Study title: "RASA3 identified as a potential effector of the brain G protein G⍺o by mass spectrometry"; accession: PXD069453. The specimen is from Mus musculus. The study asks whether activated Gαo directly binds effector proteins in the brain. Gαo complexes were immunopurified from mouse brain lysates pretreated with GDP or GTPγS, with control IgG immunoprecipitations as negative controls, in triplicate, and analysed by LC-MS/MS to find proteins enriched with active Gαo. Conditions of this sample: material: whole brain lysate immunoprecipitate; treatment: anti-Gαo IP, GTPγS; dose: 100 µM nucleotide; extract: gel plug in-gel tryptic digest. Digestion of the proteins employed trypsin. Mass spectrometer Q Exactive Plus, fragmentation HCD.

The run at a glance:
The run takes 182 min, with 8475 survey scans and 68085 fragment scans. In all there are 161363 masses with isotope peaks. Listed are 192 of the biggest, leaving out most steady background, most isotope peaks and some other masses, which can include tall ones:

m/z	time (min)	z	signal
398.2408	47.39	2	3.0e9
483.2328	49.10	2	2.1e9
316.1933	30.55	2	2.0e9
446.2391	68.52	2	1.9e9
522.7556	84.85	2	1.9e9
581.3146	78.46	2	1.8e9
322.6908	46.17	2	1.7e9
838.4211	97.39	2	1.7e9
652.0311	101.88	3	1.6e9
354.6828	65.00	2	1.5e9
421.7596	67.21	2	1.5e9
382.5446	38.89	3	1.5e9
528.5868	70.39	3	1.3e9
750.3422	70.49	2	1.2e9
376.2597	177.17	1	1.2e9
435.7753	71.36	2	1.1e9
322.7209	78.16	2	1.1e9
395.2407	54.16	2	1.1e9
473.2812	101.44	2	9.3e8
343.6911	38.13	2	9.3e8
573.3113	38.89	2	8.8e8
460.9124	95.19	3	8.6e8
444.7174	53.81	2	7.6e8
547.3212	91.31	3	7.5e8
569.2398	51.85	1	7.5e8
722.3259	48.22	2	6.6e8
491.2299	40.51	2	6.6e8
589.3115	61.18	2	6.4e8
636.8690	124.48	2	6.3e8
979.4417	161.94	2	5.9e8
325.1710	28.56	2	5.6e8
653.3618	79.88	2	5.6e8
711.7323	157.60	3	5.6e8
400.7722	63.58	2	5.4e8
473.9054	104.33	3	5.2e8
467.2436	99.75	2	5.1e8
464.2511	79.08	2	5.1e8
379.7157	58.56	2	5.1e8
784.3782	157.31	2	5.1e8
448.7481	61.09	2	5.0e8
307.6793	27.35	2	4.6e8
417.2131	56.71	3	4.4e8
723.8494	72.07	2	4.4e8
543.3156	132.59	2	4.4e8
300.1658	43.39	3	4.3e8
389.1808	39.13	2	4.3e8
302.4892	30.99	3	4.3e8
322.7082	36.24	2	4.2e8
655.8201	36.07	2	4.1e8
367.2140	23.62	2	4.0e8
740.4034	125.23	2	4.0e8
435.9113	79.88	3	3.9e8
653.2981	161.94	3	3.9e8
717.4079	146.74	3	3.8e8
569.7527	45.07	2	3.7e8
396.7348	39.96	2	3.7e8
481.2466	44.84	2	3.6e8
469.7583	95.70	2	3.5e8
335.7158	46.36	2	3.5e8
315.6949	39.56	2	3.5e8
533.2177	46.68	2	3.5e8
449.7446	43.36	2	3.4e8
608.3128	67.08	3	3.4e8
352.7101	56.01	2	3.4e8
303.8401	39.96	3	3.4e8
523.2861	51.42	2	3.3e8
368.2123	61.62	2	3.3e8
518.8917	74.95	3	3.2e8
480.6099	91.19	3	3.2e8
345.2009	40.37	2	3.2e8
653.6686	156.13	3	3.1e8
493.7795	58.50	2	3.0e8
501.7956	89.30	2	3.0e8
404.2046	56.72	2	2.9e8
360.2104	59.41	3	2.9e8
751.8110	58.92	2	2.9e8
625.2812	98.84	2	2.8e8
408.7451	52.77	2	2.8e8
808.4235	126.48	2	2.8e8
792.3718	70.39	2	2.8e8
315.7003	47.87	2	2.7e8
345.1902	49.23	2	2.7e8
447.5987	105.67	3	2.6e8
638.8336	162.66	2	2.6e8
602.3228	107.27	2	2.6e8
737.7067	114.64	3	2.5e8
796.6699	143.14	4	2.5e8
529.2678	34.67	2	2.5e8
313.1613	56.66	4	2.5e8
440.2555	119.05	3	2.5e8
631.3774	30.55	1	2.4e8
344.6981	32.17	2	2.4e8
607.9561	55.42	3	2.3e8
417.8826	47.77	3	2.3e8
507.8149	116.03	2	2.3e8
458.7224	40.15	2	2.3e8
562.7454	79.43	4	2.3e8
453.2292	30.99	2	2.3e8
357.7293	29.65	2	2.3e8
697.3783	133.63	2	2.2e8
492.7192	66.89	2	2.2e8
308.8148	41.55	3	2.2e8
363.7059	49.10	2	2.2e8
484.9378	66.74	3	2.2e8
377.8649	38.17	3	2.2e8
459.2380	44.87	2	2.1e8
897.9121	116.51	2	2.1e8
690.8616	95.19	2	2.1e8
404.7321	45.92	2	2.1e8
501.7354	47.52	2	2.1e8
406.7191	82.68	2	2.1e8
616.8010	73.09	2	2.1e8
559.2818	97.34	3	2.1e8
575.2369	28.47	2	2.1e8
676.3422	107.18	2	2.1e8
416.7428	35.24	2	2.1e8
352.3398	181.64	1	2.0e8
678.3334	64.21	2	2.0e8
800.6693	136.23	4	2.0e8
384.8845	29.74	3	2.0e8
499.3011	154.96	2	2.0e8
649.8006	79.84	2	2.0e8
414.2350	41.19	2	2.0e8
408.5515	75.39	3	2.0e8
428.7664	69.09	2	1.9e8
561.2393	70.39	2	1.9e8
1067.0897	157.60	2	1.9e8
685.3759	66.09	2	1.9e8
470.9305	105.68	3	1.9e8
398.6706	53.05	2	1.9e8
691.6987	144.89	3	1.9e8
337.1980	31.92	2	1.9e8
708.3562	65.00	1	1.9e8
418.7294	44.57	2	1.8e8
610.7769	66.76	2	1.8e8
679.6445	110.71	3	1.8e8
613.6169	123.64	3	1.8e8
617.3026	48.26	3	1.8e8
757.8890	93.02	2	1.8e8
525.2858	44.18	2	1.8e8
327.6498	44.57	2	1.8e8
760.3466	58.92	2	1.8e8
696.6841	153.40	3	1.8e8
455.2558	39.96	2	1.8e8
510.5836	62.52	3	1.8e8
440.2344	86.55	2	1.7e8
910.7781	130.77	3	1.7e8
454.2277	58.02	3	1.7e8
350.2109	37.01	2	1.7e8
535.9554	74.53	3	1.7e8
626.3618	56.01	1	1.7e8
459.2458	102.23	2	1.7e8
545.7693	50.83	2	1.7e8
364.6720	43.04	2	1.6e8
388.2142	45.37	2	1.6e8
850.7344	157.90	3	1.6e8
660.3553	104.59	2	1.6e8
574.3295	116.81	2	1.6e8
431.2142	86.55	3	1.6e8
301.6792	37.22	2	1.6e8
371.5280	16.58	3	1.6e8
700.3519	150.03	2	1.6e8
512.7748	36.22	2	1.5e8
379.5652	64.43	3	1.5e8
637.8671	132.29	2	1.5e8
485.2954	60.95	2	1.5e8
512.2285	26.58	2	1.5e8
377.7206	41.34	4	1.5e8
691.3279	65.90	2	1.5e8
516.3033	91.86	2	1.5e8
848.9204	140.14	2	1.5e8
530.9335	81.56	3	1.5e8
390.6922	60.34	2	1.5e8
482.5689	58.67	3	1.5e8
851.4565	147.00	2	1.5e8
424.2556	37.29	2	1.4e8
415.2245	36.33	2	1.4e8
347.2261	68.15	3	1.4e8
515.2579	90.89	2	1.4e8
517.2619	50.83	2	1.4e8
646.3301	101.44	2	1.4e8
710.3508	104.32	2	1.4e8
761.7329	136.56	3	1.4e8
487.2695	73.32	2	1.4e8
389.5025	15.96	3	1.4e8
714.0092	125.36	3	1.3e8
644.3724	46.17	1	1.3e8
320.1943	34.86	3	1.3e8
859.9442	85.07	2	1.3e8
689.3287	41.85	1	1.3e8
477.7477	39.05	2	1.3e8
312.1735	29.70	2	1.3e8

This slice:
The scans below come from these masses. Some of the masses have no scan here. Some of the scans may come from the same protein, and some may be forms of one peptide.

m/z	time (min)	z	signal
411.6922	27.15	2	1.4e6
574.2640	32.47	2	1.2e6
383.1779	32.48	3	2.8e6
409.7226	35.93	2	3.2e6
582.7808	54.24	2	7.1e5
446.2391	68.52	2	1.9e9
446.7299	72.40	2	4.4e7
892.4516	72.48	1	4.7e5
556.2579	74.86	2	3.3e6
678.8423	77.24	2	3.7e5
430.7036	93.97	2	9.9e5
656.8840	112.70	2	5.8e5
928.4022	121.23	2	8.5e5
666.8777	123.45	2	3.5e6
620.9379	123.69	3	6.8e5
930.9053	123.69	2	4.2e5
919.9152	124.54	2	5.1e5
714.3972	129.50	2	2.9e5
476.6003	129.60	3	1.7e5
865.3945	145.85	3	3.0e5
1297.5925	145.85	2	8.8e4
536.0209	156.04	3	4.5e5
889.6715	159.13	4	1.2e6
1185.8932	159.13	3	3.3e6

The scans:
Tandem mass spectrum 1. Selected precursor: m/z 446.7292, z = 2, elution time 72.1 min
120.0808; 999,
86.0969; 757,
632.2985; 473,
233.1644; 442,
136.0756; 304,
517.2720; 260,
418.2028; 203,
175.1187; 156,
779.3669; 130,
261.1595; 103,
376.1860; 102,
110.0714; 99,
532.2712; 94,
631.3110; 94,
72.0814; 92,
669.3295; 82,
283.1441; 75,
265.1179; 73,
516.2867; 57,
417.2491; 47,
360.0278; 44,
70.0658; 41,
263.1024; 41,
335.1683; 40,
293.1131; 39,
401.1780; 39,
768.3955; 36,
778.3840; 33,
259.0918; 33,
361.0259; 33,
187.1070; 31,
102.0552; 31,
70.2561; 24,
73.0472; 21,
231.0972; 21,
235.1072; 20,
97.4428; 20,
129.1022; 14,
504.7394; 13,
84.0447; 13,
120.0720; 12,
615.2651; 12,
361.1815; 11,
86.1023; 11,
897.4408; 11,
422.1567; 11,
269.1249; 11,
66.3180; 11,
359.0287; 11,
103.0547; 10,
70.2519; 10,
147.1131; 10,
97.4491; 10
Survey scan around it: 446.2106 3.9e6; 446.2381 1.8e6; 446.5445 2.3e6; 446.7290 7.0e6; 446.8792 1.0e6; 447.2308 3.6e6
Match: LFDVGGQ(+0.98)R
Posterior probability: 98%
Fragment annotation: immonium V at 72.0814; immonium L/I at 86.0969; immonium F at 120.0808; y1 at 175.1187; a2 at 233.1644; internal FD-CO at 235.1072; b2 at 261.1595; internal FD at 263.1024; y3 at 361.1815; b3 at 376.1860; y4-NH3 at 401.1780; y4 at 418.2028; y5 at 517.2720; b5 at 532.2712; y6 at 632.2985; y7 at 779.3669

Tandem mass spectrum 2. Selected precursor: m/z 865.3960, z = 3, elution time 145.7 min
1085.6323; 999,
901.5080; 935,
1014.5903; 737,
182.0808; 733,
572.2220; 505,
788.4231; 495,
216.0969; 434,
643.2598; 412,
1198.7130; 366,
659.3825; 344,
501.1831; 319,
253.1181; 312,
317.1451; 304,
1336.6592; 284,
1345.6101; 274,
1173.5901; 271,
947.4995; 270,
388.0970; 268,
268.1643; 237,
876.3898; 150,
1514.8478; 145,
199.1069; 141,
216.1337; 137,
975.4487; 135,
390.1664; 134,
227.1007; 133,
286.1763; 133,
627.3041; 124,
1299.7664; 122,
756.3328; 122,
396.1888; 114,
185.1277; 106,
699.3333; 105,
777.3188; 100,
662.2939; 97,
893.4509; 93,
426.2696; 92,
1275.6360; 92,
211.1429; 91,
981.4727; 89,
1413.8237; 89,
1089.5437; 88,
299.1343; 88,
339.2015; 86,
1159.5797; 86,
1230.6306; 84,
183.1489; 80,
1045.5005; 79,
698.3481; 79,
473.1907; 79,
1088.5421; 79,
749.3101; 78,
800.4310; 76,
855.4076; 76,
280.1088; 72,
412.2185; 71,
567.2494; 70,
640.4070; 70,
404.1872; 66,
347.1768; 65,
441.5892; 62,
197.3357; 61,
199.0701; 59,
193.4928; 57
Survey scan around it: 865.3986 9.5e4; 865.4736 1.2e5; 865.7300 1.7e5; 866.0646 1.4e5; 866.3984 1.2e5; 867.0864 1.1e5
Match: KSPLTIC(+57.02)FPEYPGSNTYEDAAAY
Posterior probability: 90%
Fragment annotation: y1 at 182.0808; b2-NH3 at 199.1069; b2 at 216.1337; y2 at 253.1181; b4 at 426.2696; b6 at 640.4070; b7 at 800.4310; b8 at 947.4995; b10 at 1173.5901; b11 at 1336.6592

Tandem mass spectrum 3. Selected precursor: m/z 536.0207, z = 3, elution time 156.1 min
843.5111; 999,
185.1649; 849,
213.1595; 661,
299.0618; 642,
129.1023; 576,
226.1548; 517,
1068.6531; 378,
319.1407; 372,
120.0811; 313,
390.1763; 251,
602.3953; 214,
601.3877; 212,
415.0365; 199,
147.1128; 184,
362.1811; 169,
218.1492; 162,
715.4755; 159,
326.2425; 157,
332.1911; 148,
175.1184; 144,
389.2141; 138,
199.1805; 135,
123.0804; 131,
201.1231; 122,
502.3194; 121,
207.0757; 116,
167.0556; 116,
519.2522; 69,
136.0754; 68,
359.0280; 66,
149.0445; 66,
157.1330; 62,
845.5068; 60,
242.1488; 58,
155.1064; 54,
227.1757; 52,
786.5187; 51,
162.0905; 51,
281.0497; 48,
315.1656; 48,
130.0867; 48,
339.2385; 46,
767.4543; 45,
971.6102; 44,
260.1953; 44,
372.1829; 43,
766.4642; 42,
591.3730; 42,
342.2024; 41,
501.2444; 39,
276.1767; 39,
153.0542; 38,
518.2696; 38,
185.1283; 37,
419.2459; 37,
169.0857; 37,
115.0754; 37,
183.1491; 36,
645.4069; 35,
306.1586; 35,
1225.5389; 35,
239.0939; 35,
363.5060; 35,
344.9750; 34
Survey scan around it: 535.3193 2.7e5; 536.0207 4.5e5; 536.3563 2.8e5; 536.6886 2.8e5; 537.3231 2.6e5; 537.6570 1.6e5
Match: VLLVLPKPTLIIMR
Posterior probability: 99%
Fragment annotation: y1 at 175.1184; a2 at 185.1649; b2 at 213.1595; y2 at 306.1586; b3 at 326.2425; internal LPK at 339.2385; y3 at 419.2459; y10++ at 591.3730; y5 at 645.4069; y7 at 843.5111; y8 at 971.6102; y9 at 1068.6531

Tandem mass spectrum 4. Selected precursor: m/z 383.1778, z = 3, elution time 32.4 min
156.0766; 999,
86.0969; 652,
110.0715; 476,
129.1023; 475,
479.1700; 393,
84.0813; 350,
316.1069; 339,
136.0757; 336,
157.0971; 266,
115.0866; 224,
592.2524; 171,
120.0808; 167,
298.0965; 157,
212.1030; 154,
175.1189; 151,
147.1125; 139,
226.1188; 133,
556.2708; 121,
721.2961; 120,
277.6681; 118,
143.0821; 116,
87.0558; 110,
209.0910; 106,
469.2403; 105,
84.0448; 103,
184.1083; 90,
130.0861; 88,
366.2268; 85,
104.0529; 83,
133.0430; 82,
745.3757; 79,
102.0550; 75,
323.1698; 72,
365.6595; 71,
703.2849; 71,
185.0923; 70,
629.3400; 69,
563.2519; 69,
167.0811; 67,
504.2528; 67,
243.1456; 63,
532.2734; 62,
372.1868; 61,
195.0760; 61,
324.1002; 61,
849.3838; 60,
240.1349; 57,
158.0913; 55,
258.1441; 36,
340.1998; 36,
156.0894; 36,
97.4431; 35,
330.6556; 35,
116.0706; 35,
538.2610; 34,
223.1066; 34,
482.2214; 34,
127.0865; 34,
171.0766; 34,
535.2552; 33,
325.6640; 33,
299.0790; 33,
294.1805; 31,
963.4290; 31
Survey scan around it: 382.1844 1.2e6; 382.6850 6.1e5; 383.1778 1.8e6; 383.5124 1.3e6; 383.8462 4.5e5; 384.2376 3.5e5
Match: SPNKEIYC(+57.02)H
Posterior probability: 99%
Fragment annotation: immonium E-H2O at 84.0448; immonium K-NH3 at 84.0813; immonium L/I at 86.0969; immonium N at 87.0558; immonium E at 102.0550; immonium H at 110.0715; immonium C(cam) at 133.0430; immonium Y at 136.0757; y1 at 156.0766; a2 at 157.0971; b2-H2O at 167.0811; internal PN-CO at 184.1083; b2 at 185.0923; internal PN at 212.1030; internal KE-H2O at 240.1349; internal NK at 243.1456; internal KE at 258.1441; y2-H2O at 298.0965; y2 at 316.1069; internal YC(+57.02) at 324.1002; internal PNK at 340.1998; internal NKE at 372.1868; internal PNKE at 469.2403; y3 at 479.1700; y7++ at 482.2214; b5-H2O at 538.2610; b5 at 556.2708; y4 at 592.2524; y5-H2O at 703.2849; y5 at 721.2961; y6 at 849.3838; y7 at 963.4290

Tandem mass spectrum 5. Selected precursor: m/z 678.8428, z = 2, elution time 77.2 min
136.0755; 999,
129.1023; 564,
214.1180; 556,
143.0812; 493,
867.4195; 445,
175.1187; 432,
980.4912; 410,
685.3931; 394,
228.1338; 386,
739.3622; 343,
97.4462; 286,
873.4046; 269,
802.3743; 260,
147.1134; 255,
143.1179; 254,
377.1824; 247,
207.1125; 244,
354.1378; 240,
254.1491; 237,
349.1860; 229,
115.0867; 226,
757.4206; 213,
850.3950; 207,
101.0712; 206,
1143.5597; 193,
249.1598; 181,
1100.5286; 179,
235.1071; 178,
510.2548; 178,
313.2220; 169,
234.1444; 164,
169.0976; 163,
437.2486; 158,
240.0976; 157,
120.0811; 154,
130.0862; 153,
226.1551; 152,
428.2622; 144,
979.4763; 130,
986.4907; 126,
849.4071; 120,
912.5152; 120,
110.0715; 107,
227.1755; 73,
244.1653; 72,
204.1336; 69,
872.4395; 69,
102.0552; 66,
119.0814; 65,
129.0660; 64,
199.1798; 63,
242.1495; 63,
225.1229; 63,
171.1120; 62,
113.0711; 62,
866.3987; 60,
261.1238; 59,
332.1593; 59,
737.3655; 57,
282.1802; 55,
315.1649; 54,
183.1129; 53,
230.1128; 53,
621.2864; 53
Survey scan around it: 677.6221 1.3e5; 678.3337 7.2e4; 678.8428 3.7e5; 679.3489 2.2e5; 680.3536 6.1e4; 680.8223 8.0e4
Match: AAAYIQTQFESK
Posterior probability: 99%
Fragment annotation: immonium Q at 101.0712; immonium E at 102.0552; a2 at 115.0867; immonium F at 120.0811; y1-H2O at 129.1023; y1-NH3 at 130.0862; immonium Y at 136.0755; b2 at 143.0812; y1 at 147.1134; internal AY-CO at 207.1125; b3 at 214.1180; internal QT at 230.1128; y2 at 234.1444; internal AY at 235.1071; internal IQ at 242.1495; a4 at 349.1860; b4 at 377.1824; y4 at 510.2548; y5-NH3 at 621.2864; y6 at 739.3622; y7-H2O at 849.4071; y7-NH3 at 850.3950; y7 at 867.4195; y9 at 1143.5597

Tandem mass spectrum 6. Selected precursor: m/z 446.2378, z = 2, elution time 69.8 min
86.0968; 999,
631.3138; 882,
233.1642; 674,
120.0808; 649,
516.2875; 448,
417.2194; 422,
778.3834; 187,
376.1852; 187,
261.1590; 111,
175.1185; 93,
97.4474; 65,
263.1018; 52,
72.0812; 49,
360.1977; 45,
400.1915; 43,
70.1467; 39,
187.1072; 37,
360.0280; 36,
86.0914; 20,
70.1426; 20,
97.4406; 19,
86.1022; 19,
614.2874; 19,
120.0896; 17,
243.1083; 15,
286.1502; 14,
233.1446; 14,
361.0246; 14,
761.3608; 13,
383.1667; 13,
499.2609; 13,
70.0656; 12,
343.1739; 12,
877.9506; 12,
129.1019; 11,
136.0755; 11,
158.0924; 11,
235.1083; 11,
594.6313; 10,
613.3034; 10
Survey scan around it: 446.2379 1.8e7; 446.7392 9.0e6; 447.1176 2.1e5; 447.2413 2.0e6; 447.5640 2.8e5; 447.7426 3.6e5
Against scan 1, this peptide measures about 0.98 Da lighter. Shared peaks include scan 1's b2, b3 and y1. Shifted by that mass: that scan's y3 to 360.1977, y4 to 417.2194, y5 to 516.2875, y6 to 631.3138, y7 to 778.3834.
Match: LFDVGGQR
Posterior probability: 99%
Fragment annotation: immonium V at 72.0812; immonium L/I at 86.0968; immonium F at 120.0808; y1-NH3 at 158.0924; y1 at 175.1185; a2 at 233.1642; internal FD-CO at 235.1083; internal GGQ at 243.1083; b2 at 261.1590; internal FD at 263.1018; y2-NH3 at 286.1502; y3-NH3 at 343.1739; y3 at 360.1977; b3 at 376.1852; y4-NH3 at 400.1915; y4 at 417.2194; y5-NH3 at 499.2609; y5 at 516.2875; y6-H2O at 613.3034; y6-NH3 at 614.2874; y6 at 631.3138; y7-NH3 at 761.3608; y7 at 778.3834

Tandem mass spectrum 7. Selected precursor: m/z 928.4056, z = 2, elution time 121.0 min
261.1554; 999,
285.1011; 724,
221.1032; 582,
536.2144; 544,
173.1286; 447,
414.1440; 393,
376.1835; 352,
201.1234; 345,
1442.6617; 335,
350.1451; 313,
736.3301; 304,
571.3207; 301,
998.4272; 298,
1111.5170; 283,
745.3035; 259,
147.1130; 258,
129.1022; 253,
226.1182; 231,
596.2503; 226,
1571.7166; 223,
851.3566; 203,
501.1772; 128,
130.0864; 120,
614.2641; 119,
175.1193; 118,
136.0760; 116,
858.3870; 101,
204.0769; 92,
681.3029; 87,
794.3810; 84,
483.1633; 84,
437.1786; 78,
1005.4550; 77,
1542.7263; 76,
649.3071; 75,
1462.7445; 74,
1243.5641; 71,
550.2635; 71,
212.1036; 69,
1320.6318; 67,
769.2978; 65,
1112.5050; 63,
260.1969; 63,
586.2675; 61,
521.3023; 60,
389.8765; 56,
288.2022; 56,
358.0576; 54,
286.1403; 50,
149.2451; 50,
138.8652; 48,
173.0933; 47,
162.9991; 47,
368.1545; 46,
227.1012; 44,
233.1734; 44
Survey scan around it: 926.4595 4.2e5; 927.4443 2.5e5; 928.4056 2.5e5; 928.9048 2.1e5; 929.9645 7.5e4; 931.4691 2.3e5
Match: M(+15.99)HESLMLFDSIC(+57.02)N(+0.98)NK
Posterior probability: 90%
Next best: M(+15.99)HESLMLFDSIC(+57.02)NN(+0.98)K (prob. 5%)
These differ only in where the modification sits.
Fragment annotation under the best match: y1-H2O at 129.1022; y1-NH3 at 130.0864; y1 at 147.1130; internal SL-CO at 173.1286; internal SL at 201.1234; b2-CH4SO at 221.1032; y2 at 261.1554; b2 at 285.1011; b3-CH4SO at 350.1451; y3 at 376.1835; b3 at 414.1440; b4-CH4SO at 437.1786; b4-H2O at 483.1633; b4 at 501.1772; y4 at 536.2144; b5-CH4SO at 550.2635; a5 at 586.2675; b5-H2O at 596.2503; b5 at 614.2641; b6-CH4SO at 681.3029; y6 at 736.3301; b6 at 745.3035; y7 at 851.3566; b7 at 858.3870; y8 at 998.4272; b8 at 1005.4550; y9 at 1111.5170; y12 at 1442.6617; y13 at 1571.7166

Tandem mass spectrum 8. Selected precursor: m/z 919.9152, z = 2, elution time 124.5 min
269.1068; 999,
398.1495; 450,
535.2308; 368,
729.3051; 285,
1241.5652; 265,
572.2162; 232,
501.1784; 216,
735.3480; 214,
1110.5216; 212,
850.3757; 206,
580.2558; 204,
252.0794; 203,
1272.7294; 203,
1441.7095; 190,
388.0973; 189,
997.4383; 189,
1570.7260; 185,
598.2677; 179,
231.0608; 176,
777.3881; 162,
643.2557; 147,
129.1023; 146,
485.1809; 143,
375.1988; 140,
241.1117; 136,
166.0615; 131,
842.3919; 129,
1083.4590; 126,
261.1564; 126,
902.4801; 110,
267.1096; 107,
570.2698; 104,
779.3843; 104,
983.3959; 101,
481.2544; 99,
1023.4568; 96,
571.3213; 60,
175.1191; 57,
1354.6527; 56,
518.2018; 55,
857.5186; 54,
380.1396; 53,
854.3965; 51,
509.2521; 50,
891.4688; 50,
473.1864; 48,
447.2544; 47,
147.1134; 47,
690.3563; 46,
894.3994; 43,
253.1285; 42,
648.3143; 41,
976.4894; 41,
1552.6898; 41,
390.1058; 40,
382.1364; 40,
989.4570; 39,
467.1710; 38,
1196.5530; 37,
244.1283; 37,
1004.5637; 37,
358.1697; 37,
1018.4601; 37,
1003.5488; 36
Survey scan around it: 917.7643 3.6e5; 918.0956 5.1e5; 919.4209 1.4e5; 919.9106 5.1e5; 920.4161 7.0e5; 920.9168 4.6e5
Match: MHESLMLFDSIC(+57.02)NNK
Posterior probability: 99%
Fragment annotation: y1-H2O at 129.1023; y1 at 147.1134; a2 at 241.1117; y2-NH3 at 244.1283; y2 at 261.1564; internal HE at 267.1096; b2 at 269.1068; y3-NH3 at 358.1697; y3 at 375.1988; b3-H2O at 380.1396; b3 at 398.1495; b4-H2O at 467.1710; b4 at 485.1809; y4-NH3 at 518.2018; y4 at 535.2308; a5 at 570.2698; b5-H2O at 580.2558; b5 at 598.2677; y5 at 648.3143; b6 at 729.3051; y6 at 735.3480; b7 at 842.3919; y7 at 850.3757; y14++ at 854.3965; b8 at 989.4570; y8 at 997.4383; y9 at 1110.5216; y10 at 1241.5652; y11 at 1354.6527; y13 at 1570.7260

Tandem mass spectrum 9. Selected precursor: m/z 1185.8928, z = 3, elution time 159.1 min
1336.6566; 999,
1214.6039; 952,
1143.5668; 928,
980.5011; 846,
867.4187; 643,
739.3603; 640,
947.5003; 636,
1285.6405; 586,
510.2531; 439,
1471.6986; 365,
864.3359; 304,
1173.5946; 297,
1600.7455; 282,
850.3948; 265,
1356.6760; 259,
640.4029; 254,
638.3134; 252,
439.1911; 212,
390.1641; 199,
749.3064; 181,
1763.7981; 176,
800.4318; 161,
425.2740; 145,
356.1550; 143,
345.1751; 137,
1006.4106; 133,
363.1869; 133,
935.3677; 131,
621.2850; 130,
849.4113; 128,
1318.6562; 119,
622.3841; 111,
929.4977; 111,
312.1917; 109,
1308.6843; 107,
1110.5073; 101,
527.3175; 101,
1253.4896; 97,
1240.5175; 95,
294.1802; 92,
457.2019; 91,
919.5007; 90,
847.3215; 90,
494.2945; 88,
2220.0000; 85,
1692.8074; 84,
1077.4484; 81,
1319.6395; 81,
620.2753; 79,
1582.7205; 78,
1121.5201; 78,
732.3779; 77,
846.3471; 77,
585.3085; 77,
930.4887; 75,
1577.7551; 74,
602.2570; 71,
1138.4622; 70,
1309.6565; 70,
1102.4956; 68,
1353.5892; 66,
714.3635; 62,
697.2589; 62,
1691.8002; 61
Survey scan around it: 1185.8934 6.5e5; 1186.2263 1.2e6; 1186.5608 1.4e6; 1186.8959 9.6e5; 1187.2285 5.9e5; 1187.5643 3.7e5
Relative to scan 2, the neutral mass is about 961.49 Da heavier. Recurring here: scan 2's b6, b7, b8, b10 and b11. Moved by the same mass: that scan's y1 to 1143.5668 (y9 here), y2 to 1214.6039 (y10 here).
Match: KSPLTIC(+57.02)FPEYPGSNTYEDAAAYIQTQFESK
Posterior probability: 99%
Fragment annotation: b6-NH3++ at 312.1917; y3-H2O at 345.1751; internal PGSN at 356.1550; y3 at 363.1869; internal PEY at 390.1641; internal PLTI at 425.2740; internal PGSNT at 457.2019; y4 at 510.2531; b5 at 527.3175; internal PLTIC(+57.02) at 585.3085; y5-NH3 at 621.2850; y5 at 638.3134; b6 at 640.4029; internal PLTIC(+57.02)F at 732.3779; y6 at 739.3603; b7 at 800.4318; y7-H2O at 849.4113; y7-NH3 at 850.3948; y7 at 867.4187; a8 at 919.5007; b8-H2O at 929.4977; b8 at 947.5003; y8 at 980.5011; y20++ at 1110.5073; y9 at 1143.5668; b10 at 1173.5946; y10 at 1214.6039; y11 at 1285.6405; b11-H2O at 1318.6562; b11-NH3 at 1319.6395; b11 at 1336.6566; y12 at 1356.6760; y13 at 1471.6986; b14 at 1577.7551; y14 at 1600.7455; b15 at 1691.8002; b15 13C at 1692.8074; y15 at 1763.7981; y20 at 2220.0000

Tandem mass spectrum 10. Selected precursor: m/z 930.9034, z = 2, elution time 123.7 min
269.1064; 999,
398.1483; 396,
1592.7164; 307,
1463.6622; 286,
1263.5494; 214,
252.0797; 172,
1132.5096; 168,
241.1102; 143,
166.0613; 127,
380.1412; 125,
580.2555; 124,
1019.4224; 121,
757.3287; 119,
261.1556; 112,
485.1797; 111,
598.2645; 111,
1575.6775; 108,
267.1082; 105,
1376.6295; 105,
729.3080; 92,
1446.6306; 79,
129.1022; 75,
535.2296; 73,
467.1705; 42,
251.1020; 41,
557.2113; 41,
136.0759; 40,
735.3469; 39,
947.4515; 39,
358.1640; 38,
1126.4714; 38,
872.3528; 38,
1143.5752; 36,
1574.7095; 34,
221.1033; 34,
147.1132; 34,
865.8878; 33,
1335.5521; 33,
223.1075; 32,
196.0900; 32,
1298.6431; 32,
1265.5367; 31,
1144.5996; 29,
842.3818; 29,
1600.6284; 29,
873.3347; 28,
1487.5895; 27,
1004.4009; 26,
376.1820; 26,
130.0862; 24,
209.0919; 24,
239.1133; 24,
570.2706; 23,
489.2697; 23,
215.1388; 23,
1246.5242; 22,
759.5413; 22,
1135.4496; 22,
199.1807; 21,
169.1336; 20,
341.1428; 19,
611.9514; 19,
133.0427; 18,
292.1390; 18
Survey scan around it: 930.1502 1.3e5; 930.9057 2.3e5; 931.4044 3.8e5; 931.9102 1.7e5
Against scan 8, the neutral mass is about 21.98 Da heavier. Recurring here: that scan's b4, b5, b6, b7, y1, y2, y4 and y6. Shifted by that mass: that scan's y7 to 872.3528, y8 to 1019.4224, y9 to 1132.5096, y10 to 1263.5494, y11 to 1376.6295.
Match: MHESLMLFDSIC(+57.02)NNK + a sodium ion in place of a proton (+21.982 Da) (site open)
Posterior probability: 90%
Fragment annotation: y1-H2O at 129.1022; y1-NH3 at 130.0862; immonium C(cam) at 133.0427; y1 at 147.1132; internal HE-CO at 239.1133; a2 at 241.1102; y2 at 261.1556; internal HE at 267.1082; b2 at 269.1064; b3-H2O at 380.1412; b3 at 398.1483; b4-H2O at 467.1705; b4 at 485.1797; y4 at 535.2296; a5 at 570.2706; b5-H2O at 580.2555; b5 at 598.2645; b6 at 729.3080; y6 at 735.3469; b7 at 842.3818; y7 at 872.3528; y8 at 1019.4224; b9 at 1126.4714; y9 at 1132.5096; y10-NH3 at 1246.5242; y10 at 1263.5494; y11 at 1376.6295; y12-NH3 at 1446.6306; y12 at 1463.6622; y13-H2O at 1574.7095; y13-NH3 at 1575.6775; y13 at 1592.7164

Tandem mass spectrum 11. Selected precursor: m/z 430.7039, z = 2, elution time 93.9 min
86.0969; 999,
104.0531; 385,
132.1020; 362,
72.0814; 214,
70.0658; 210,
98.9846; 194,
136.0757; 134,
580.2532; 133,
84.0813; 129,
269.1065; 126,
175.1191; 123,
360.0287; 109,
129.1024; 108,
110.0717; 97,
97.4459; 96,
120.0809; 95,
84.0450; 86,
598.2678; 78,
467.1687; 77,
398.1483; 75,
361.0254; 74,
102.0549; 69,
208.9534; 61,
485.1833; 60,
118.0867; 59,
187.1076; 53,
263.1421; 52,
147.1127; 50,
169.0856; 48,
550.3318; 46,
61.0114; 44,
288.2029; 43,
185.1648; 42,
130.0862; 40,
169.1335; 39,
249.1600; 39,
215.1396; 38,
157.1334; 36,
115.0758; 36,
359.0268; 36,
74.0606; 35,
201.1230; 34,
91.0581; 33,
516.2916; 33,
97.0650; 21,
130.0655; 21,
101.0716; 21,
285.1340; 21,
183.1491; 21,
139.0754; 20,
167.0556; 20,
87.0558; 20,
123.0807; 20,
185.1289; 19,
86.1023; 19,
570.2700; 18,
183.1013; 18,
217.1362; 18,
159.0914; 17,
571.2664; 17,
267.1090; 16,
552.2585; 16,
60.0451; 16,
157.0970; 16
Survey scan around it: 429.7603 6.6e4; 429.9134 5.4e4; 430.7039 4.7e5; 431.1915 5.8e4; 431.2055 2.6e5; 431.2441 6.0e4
Against scan 8, the neutral mass is about 978.42 Da lighter. Recurring here: scan 8's b2, b3, b4 and b5. Moved by the same mass: scan 8's y9 to 132.1020 (y1 here), y10 to 263.1421 (y2 here).
Match: MHESLML
Posterior probability: 95%
Fragment annotation: immonium S at 60.0451; immonium E-H2O at 84.0450; immonium L/I at 86.0969; immonium E at 102.0549; immonium M at 104.0531; immonium H at 110.0717; y1 at 132.1020; internal SL at 201.1230; y2 at 263.1421; internal HE at 267.1090; b2 at 269.1065; b3 at 398.1483; b4-H2O at 467.1687; b4 at 485.1833; a5 at 570.2700; b5-H2O at 580.2532; b5 at 598.2678

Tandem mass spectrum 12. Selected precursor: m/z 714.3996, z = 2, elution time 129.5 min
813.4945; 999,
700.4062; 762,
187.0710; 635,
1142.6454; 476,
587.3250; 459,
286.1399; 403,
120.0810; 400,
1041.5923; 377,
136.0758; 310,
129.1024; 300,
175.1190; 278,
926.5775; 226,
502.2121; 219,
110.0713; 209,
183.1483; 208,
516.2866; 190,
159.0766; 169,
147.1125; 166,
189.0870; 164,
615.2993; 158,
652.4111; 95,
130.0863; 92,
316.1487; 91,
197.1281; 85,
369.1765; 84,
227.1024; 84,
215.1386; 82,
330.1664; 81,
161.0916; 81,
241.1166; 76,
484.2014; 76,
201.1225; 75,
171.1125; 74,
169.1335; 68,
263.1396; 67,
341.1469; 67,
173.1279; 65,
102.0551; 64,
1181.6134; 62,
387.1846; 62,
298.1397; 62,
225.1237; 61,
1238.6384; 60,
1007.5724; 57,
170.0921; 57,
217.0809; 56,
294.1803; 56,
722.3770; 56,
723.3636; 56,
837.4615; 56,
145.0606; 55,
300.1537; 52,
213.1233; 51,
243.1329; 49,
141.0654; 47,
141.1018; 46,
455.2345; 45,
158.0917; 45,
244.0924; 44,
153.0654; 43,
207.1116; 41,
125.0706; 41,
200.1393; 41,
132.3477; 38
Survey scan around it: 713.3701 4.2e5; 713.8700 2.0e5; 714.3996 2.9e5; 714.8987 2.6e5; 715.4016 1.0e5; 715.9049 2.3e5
Match: DAVTDIIIANNLR
Posterior probability: 99%
Fragment annotation: y1-NH3 at 158.0917; a2 at 159.0766; internal AV at 171.1125; internal VT-CO at 173.1279; y1 at 175.1190; b2 at 187.0710; internal TD-CO at 189.0870; internal VT at 201.1225; internal TD at 217.0809; b3 at 286.1399; internal VTD-H2O at 298.1397; internal VTD at 316.1487; internal TDI at 330.1664; b4-H2O at 369.1765; b4 at 387.1846; b5-H2O at 484.2014; b5 at 502.2121; y4 at 516.2866; y5 at 587.3250; b6 at 615.2993; y6 at 700.4062; y7 at 813.4945; y8 at 926.5775; y9 at 1041.5923; y10 at 1142.6454

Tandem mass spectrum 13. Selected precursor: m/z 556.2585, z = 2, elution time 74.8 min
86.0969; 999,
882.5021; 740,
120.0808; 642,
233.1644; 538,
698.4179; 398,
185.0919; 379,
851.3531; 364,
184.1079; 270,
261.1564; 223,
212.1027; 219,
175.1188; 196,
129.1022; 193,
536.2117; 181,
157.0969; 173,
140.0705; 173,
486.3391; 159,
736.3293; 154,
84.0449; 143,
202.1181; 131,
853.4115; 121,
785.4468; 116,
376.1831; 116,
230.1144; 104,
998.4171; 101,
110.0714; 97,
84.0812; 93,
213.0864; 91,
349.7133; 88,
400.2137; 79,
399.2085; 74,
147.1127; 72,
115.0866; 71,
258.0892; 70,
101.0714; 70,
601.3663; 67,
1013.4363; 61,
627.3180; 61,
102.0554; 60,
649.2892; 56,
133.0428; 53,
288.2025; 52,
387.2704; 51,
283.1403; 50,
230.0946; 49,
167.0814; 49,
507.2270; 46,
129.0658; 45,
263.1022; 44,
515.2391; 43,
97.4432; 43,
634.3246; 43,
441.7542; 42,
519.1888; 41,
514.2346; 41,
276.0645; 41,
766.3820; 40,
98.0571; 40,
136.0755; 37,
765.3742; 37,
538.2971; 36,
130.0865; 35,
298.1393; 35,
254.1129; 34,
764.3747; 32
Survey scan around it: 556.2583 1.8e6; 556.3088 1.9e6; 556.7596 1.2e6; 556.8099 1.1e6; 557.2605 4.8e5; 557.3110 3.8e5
Against scan 7, the neutral mass is about 744.29 Da lighter. Recurring here: scan 7's y1, y4, y7 and y8. Shifted by that mass: scan 7's b8 to 261.1564 (b2 here).
Match: LFDSIC(+57.02)NN(+0.98)K
Posterior probability: 85%
Next best: LFDSIC(+57.02)N(+0.98)NK (prob. 10%)
These differ only in where the modification sits.
Fragment annotation under the best match: immonium K-NH3 at 84.0812; immonium L/I at 86.0969; immonium F at 120.0808; y1-H2O at 129.1022; y1-NH3 at 130.0865; immonium C(cam) at 133.0428; y1 at 147.1127; a2 at 233.1644; b2 at 261.1564; b3 at 376.1831; y4-NH3 at 519.1888; y4 at 536.2117; y5 at 649.2892; b6 at 736.3293; y7 at 851.3531; y8 at 998.4171

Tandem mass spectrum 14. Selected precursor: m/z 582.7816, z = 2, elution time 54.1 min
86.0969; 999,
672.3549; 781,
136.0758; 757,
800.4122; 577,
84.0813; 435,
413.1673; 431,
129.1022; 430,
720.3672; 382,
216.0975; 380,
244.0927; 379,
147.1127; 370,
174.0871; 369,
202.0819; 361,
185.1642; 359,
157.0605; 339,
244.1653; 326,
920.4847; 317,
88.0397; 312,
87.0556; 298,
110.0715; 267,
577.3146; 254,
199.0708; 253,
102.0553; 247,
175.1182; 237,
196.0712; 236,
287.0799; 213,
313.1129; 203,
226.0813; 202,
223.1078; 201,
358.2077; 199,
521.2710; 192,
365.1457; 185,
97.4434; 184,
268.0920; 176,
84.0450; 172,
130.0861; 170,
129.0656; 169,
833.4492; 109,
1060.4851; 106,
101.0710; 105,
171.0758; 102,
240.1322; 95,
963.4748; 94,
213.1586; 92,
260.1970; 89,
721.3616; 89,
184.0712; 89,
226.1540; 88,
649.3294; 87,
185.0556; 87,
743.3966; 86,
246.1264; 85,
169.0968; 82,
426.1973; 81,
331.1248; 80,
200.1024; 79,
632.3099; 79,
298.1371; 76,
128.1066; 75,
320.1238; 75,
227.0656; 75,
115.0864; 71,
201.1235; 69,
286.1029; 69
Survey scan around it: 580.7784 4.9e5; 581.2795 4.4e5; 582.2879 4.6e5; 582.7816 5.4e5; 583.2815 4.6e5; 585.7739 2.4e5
Match: NSYGAPAEDIK
Posterior probability: 99%
Fragment annotation: immonium E-H2O at 84.0450; immonium K-NH3 at 84.0813; immonium L/I at 86.0969; a1 at 87.0556; immonium D at 88.0397; immonium E at 102.0553; y1-H2O at 129.1022; y1-NH3 at 130.0861; immonium Y at 136.0758; y1 at 147.1127; a2 at 174.0871; b2-H2O at 184.0712; b2-NH3 at 185.0556; b2 at 202.0819; internal APA at 240.1322; y2 at 260.1970; internal PAE at 298.1371; b3 at 365.1457; internal PAED at 413.1673; y6 at 672.3549; y7 at 743.3966; y8 at 800.4122; y9 at 963.4748

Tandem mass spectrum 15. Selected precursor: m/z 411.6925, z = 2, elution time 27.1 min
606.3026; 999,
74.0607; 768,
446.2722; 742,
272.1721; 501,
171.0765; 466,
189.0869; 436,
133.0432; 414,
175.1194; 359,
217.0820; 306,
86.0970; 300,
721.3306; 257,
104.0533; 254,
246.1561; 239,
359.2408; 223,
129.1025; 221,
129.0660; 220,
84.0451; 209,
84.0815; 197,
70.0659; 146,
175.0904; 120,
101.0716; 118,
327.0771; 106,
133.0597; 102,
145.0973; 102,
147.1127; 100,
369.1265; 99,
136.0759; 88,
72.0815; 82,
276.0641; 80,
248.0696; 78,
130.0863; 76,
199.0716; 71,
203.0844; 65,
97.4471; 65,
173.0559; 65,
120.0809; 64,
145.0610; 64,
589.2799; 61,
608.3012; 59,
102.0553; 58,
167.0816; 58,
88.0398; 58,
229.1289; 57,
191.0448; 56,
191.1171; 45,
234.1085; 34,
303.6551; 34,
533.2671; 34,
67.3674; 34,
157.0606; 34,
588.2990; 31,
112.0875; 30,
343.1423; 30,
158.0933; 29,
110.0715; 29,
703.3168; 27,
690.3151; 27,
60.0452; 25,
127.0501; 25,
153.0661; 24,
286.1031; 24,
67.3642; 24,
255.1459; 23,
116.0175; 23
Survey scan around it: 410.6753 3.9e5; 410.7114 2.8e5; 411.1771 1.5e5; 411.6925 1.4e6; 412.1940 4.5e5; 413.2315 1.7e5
Match: TDC(+57.02)SLAR
Posterior probability: 99%
Fragment annotation: immonium S at 60.0452; a1 at 74.0607; immonium L/I at 86.0970; immonium D at 88.0398; immonium R-NH3 at 112.0875; immonium C(cam) at 133.0432; y1-NH3 at 158.0933; y1 at 175.1194; a2 at 189.0869; b2-H2O at 199.0716; b2 at 217.0820; y2-NH3 at 229.1289; y2 at 246.1561; internal C(+57.02)S at 248.0696; internal DC(+57.02) at 276.0641; y5++ at 303.6551; y3 at 359.2408; y4 at 446.2722; y5-NH3 at 589.2799; y5 at 606.3026; y6-H2O at 703.3168; y6 at 721.3306

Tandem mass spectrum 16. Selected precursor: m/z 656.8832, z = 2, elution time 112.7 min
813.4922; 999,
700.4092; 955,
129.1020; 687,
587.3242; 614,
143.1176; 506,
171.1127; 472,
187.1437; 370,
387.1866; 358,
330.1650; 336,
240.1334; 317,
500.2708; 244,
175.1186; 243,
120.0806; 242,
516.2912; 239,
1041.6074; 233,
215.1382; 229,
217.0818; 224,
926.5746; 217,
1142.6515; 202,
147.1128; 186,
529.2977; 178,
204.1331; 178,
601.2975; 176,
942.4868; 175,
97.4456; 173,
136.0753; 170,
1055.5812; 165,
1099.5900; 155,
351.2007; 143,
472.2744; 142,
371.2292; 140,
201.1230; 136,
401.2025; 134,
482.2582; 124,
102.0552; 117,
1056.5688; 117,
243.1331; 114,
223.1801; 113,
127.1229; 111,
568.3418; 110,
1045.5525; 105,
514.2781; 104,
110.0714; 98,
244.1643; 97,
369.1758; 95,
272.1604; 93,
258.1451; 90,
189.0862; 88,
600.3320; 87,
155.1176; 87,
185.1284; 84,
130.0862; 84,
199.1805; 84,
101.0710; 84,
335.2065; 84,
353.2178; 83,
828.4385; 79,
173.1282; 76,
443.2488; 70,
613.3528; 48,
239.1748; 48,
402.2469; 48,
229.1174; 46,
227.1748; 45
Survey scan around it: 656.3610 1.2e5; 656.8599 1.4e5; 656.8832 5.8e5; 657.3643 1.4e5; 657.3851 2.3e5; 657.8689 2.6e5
Against scan 12, this peptide measures about 115.03 Da lighter. The peaks in common include scan 12's y1, y4, y5, y6, y7, y8, y9 and y10. Shifted by that mass: that scan's b3 to 171.1127 (b2 here), b5 to 387.1866 (b4 here), b6 to 500.2708 (b5 here).
Match: AVTDIIIANNLR
Posterior probability: 99%
Fragment annotation: a2 at 143.1176; b2 at 171.1127; internal VT-CO at 173.1282; y1 at 175.1186; internal IA at 185.1284; internal TD-CO at 189.0862; internal II-CO at 199.1805; internal VT at 201.1230; internal TD at 217.0818; internal II at 227.1748; internal DI at 229.1174; a3 at 244.1643; b3 at 272.1604; internal TDI at 330.1650; b4-H2O at 369.1758; b4 at 387.1866; y3 at 402.2469; internal TDII at 443.2488; a5 at 472.2744; b5-H2O at 482.2582; b5 at 500.2708; y4 at 516.2912; y5 at 587.3242; b6 at 613.3528; y6 at 700.4092; y7 at 813.4922; y8 at 926.5746; y9 at 1041.6074; y10 at 1142.6515

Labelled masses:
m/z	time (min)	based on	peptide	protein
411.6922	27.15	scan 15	TDC(+57.02)SLAR	Srgap2
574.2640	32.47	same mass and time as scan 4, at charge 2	SPNKEIYC(+57.02)H	Gnao1
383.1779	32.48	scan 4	SPNKEIYC(+57.02)H	Gnao1
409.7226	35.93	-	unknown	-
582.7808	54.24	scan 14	NSYGAPAEDIK	Ctnnd2
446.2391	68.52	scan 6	LFDVGGQR	Gnao1
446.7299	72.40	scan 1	LFDVGGQ(+0.98)R	Gnao1
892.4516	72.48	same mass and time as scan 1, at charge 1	LFDVGGQ(+0.98)R	Gnao1
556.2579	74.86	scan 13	LFDSIC(+57.02)NN(+0.98)K (site uncertain)	Gnao1 (or a close relative)
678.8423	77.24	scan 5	AAAYIQTQFESK	Gnao1
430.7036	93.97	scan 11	MHESLML	Gnao1
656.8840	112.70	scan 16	AVTDIIIANNLR	Gnao1
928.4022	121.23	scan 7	M(+15.99)HESLMLFDSIC(+57.02)N(+0.98)NK (site uncertain)	Gnao1
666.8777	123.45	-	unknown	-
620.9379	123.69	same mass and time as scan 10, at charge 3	MHESLMLFDSIC(+57.02)NNK, carrying a sodium ion in place of a proton (+21.982 Da) at an undetermined site	Gnao1
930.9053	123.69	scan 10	MHESLMLFDSIC(+57.02)NNK with a sodium ion in place of a proton (+21.982 Da); the site is not settled	Gnao1
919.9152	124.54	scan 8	MHESLMLFDSIC(+57.02)NNK	Gnao1
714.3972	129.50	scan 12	DAVTDIIIANNLR	Gnao1
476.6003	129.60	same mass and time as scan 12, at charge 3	DAVTDIIIANNLR	Gnao1
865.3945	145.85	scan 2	KSPLTIC(+57.02)FPEYPGSNTYEDAAAY	Gnao1
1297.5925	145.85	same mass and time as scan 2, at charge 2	KSPLTIC(+57.02)FPEYPGSNTYEDAAAY	Gnao1
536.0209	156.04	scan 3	VLLVLPKPTLIIMR	Srgap2
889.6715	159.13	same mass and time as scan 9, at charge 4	KSPLTIC(+57.02)FPEYPGSNTYEDAAAYIQTQFESK	Gnao1
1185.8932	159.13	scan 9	KSPLTIC(+57.02)FPEYPGSNTYEDAAAYIQTQFESK	Gnao1

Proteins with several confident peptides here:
- Scans 1, 2, 4, 5, 6, 7, 8, 9, 10, 11, 12, 13 and 16: 10 peptides of Guanine nucleotide-binding protein G(o) subunit alpha (Gnao1, P18872). These scans cover residues 199-206, 244-258, 281-311, 314-322 and 337-349 of its 354 residues. 1 of the peptides could also come from a close relative.
- Scans 3 and 15: 2 peptides of SLIT-ROBO Rho GTPase-activating protein 2 (Srgap2, Q91Z67). These scans cover residues 484-490 and 604-617 of its 1071 residues.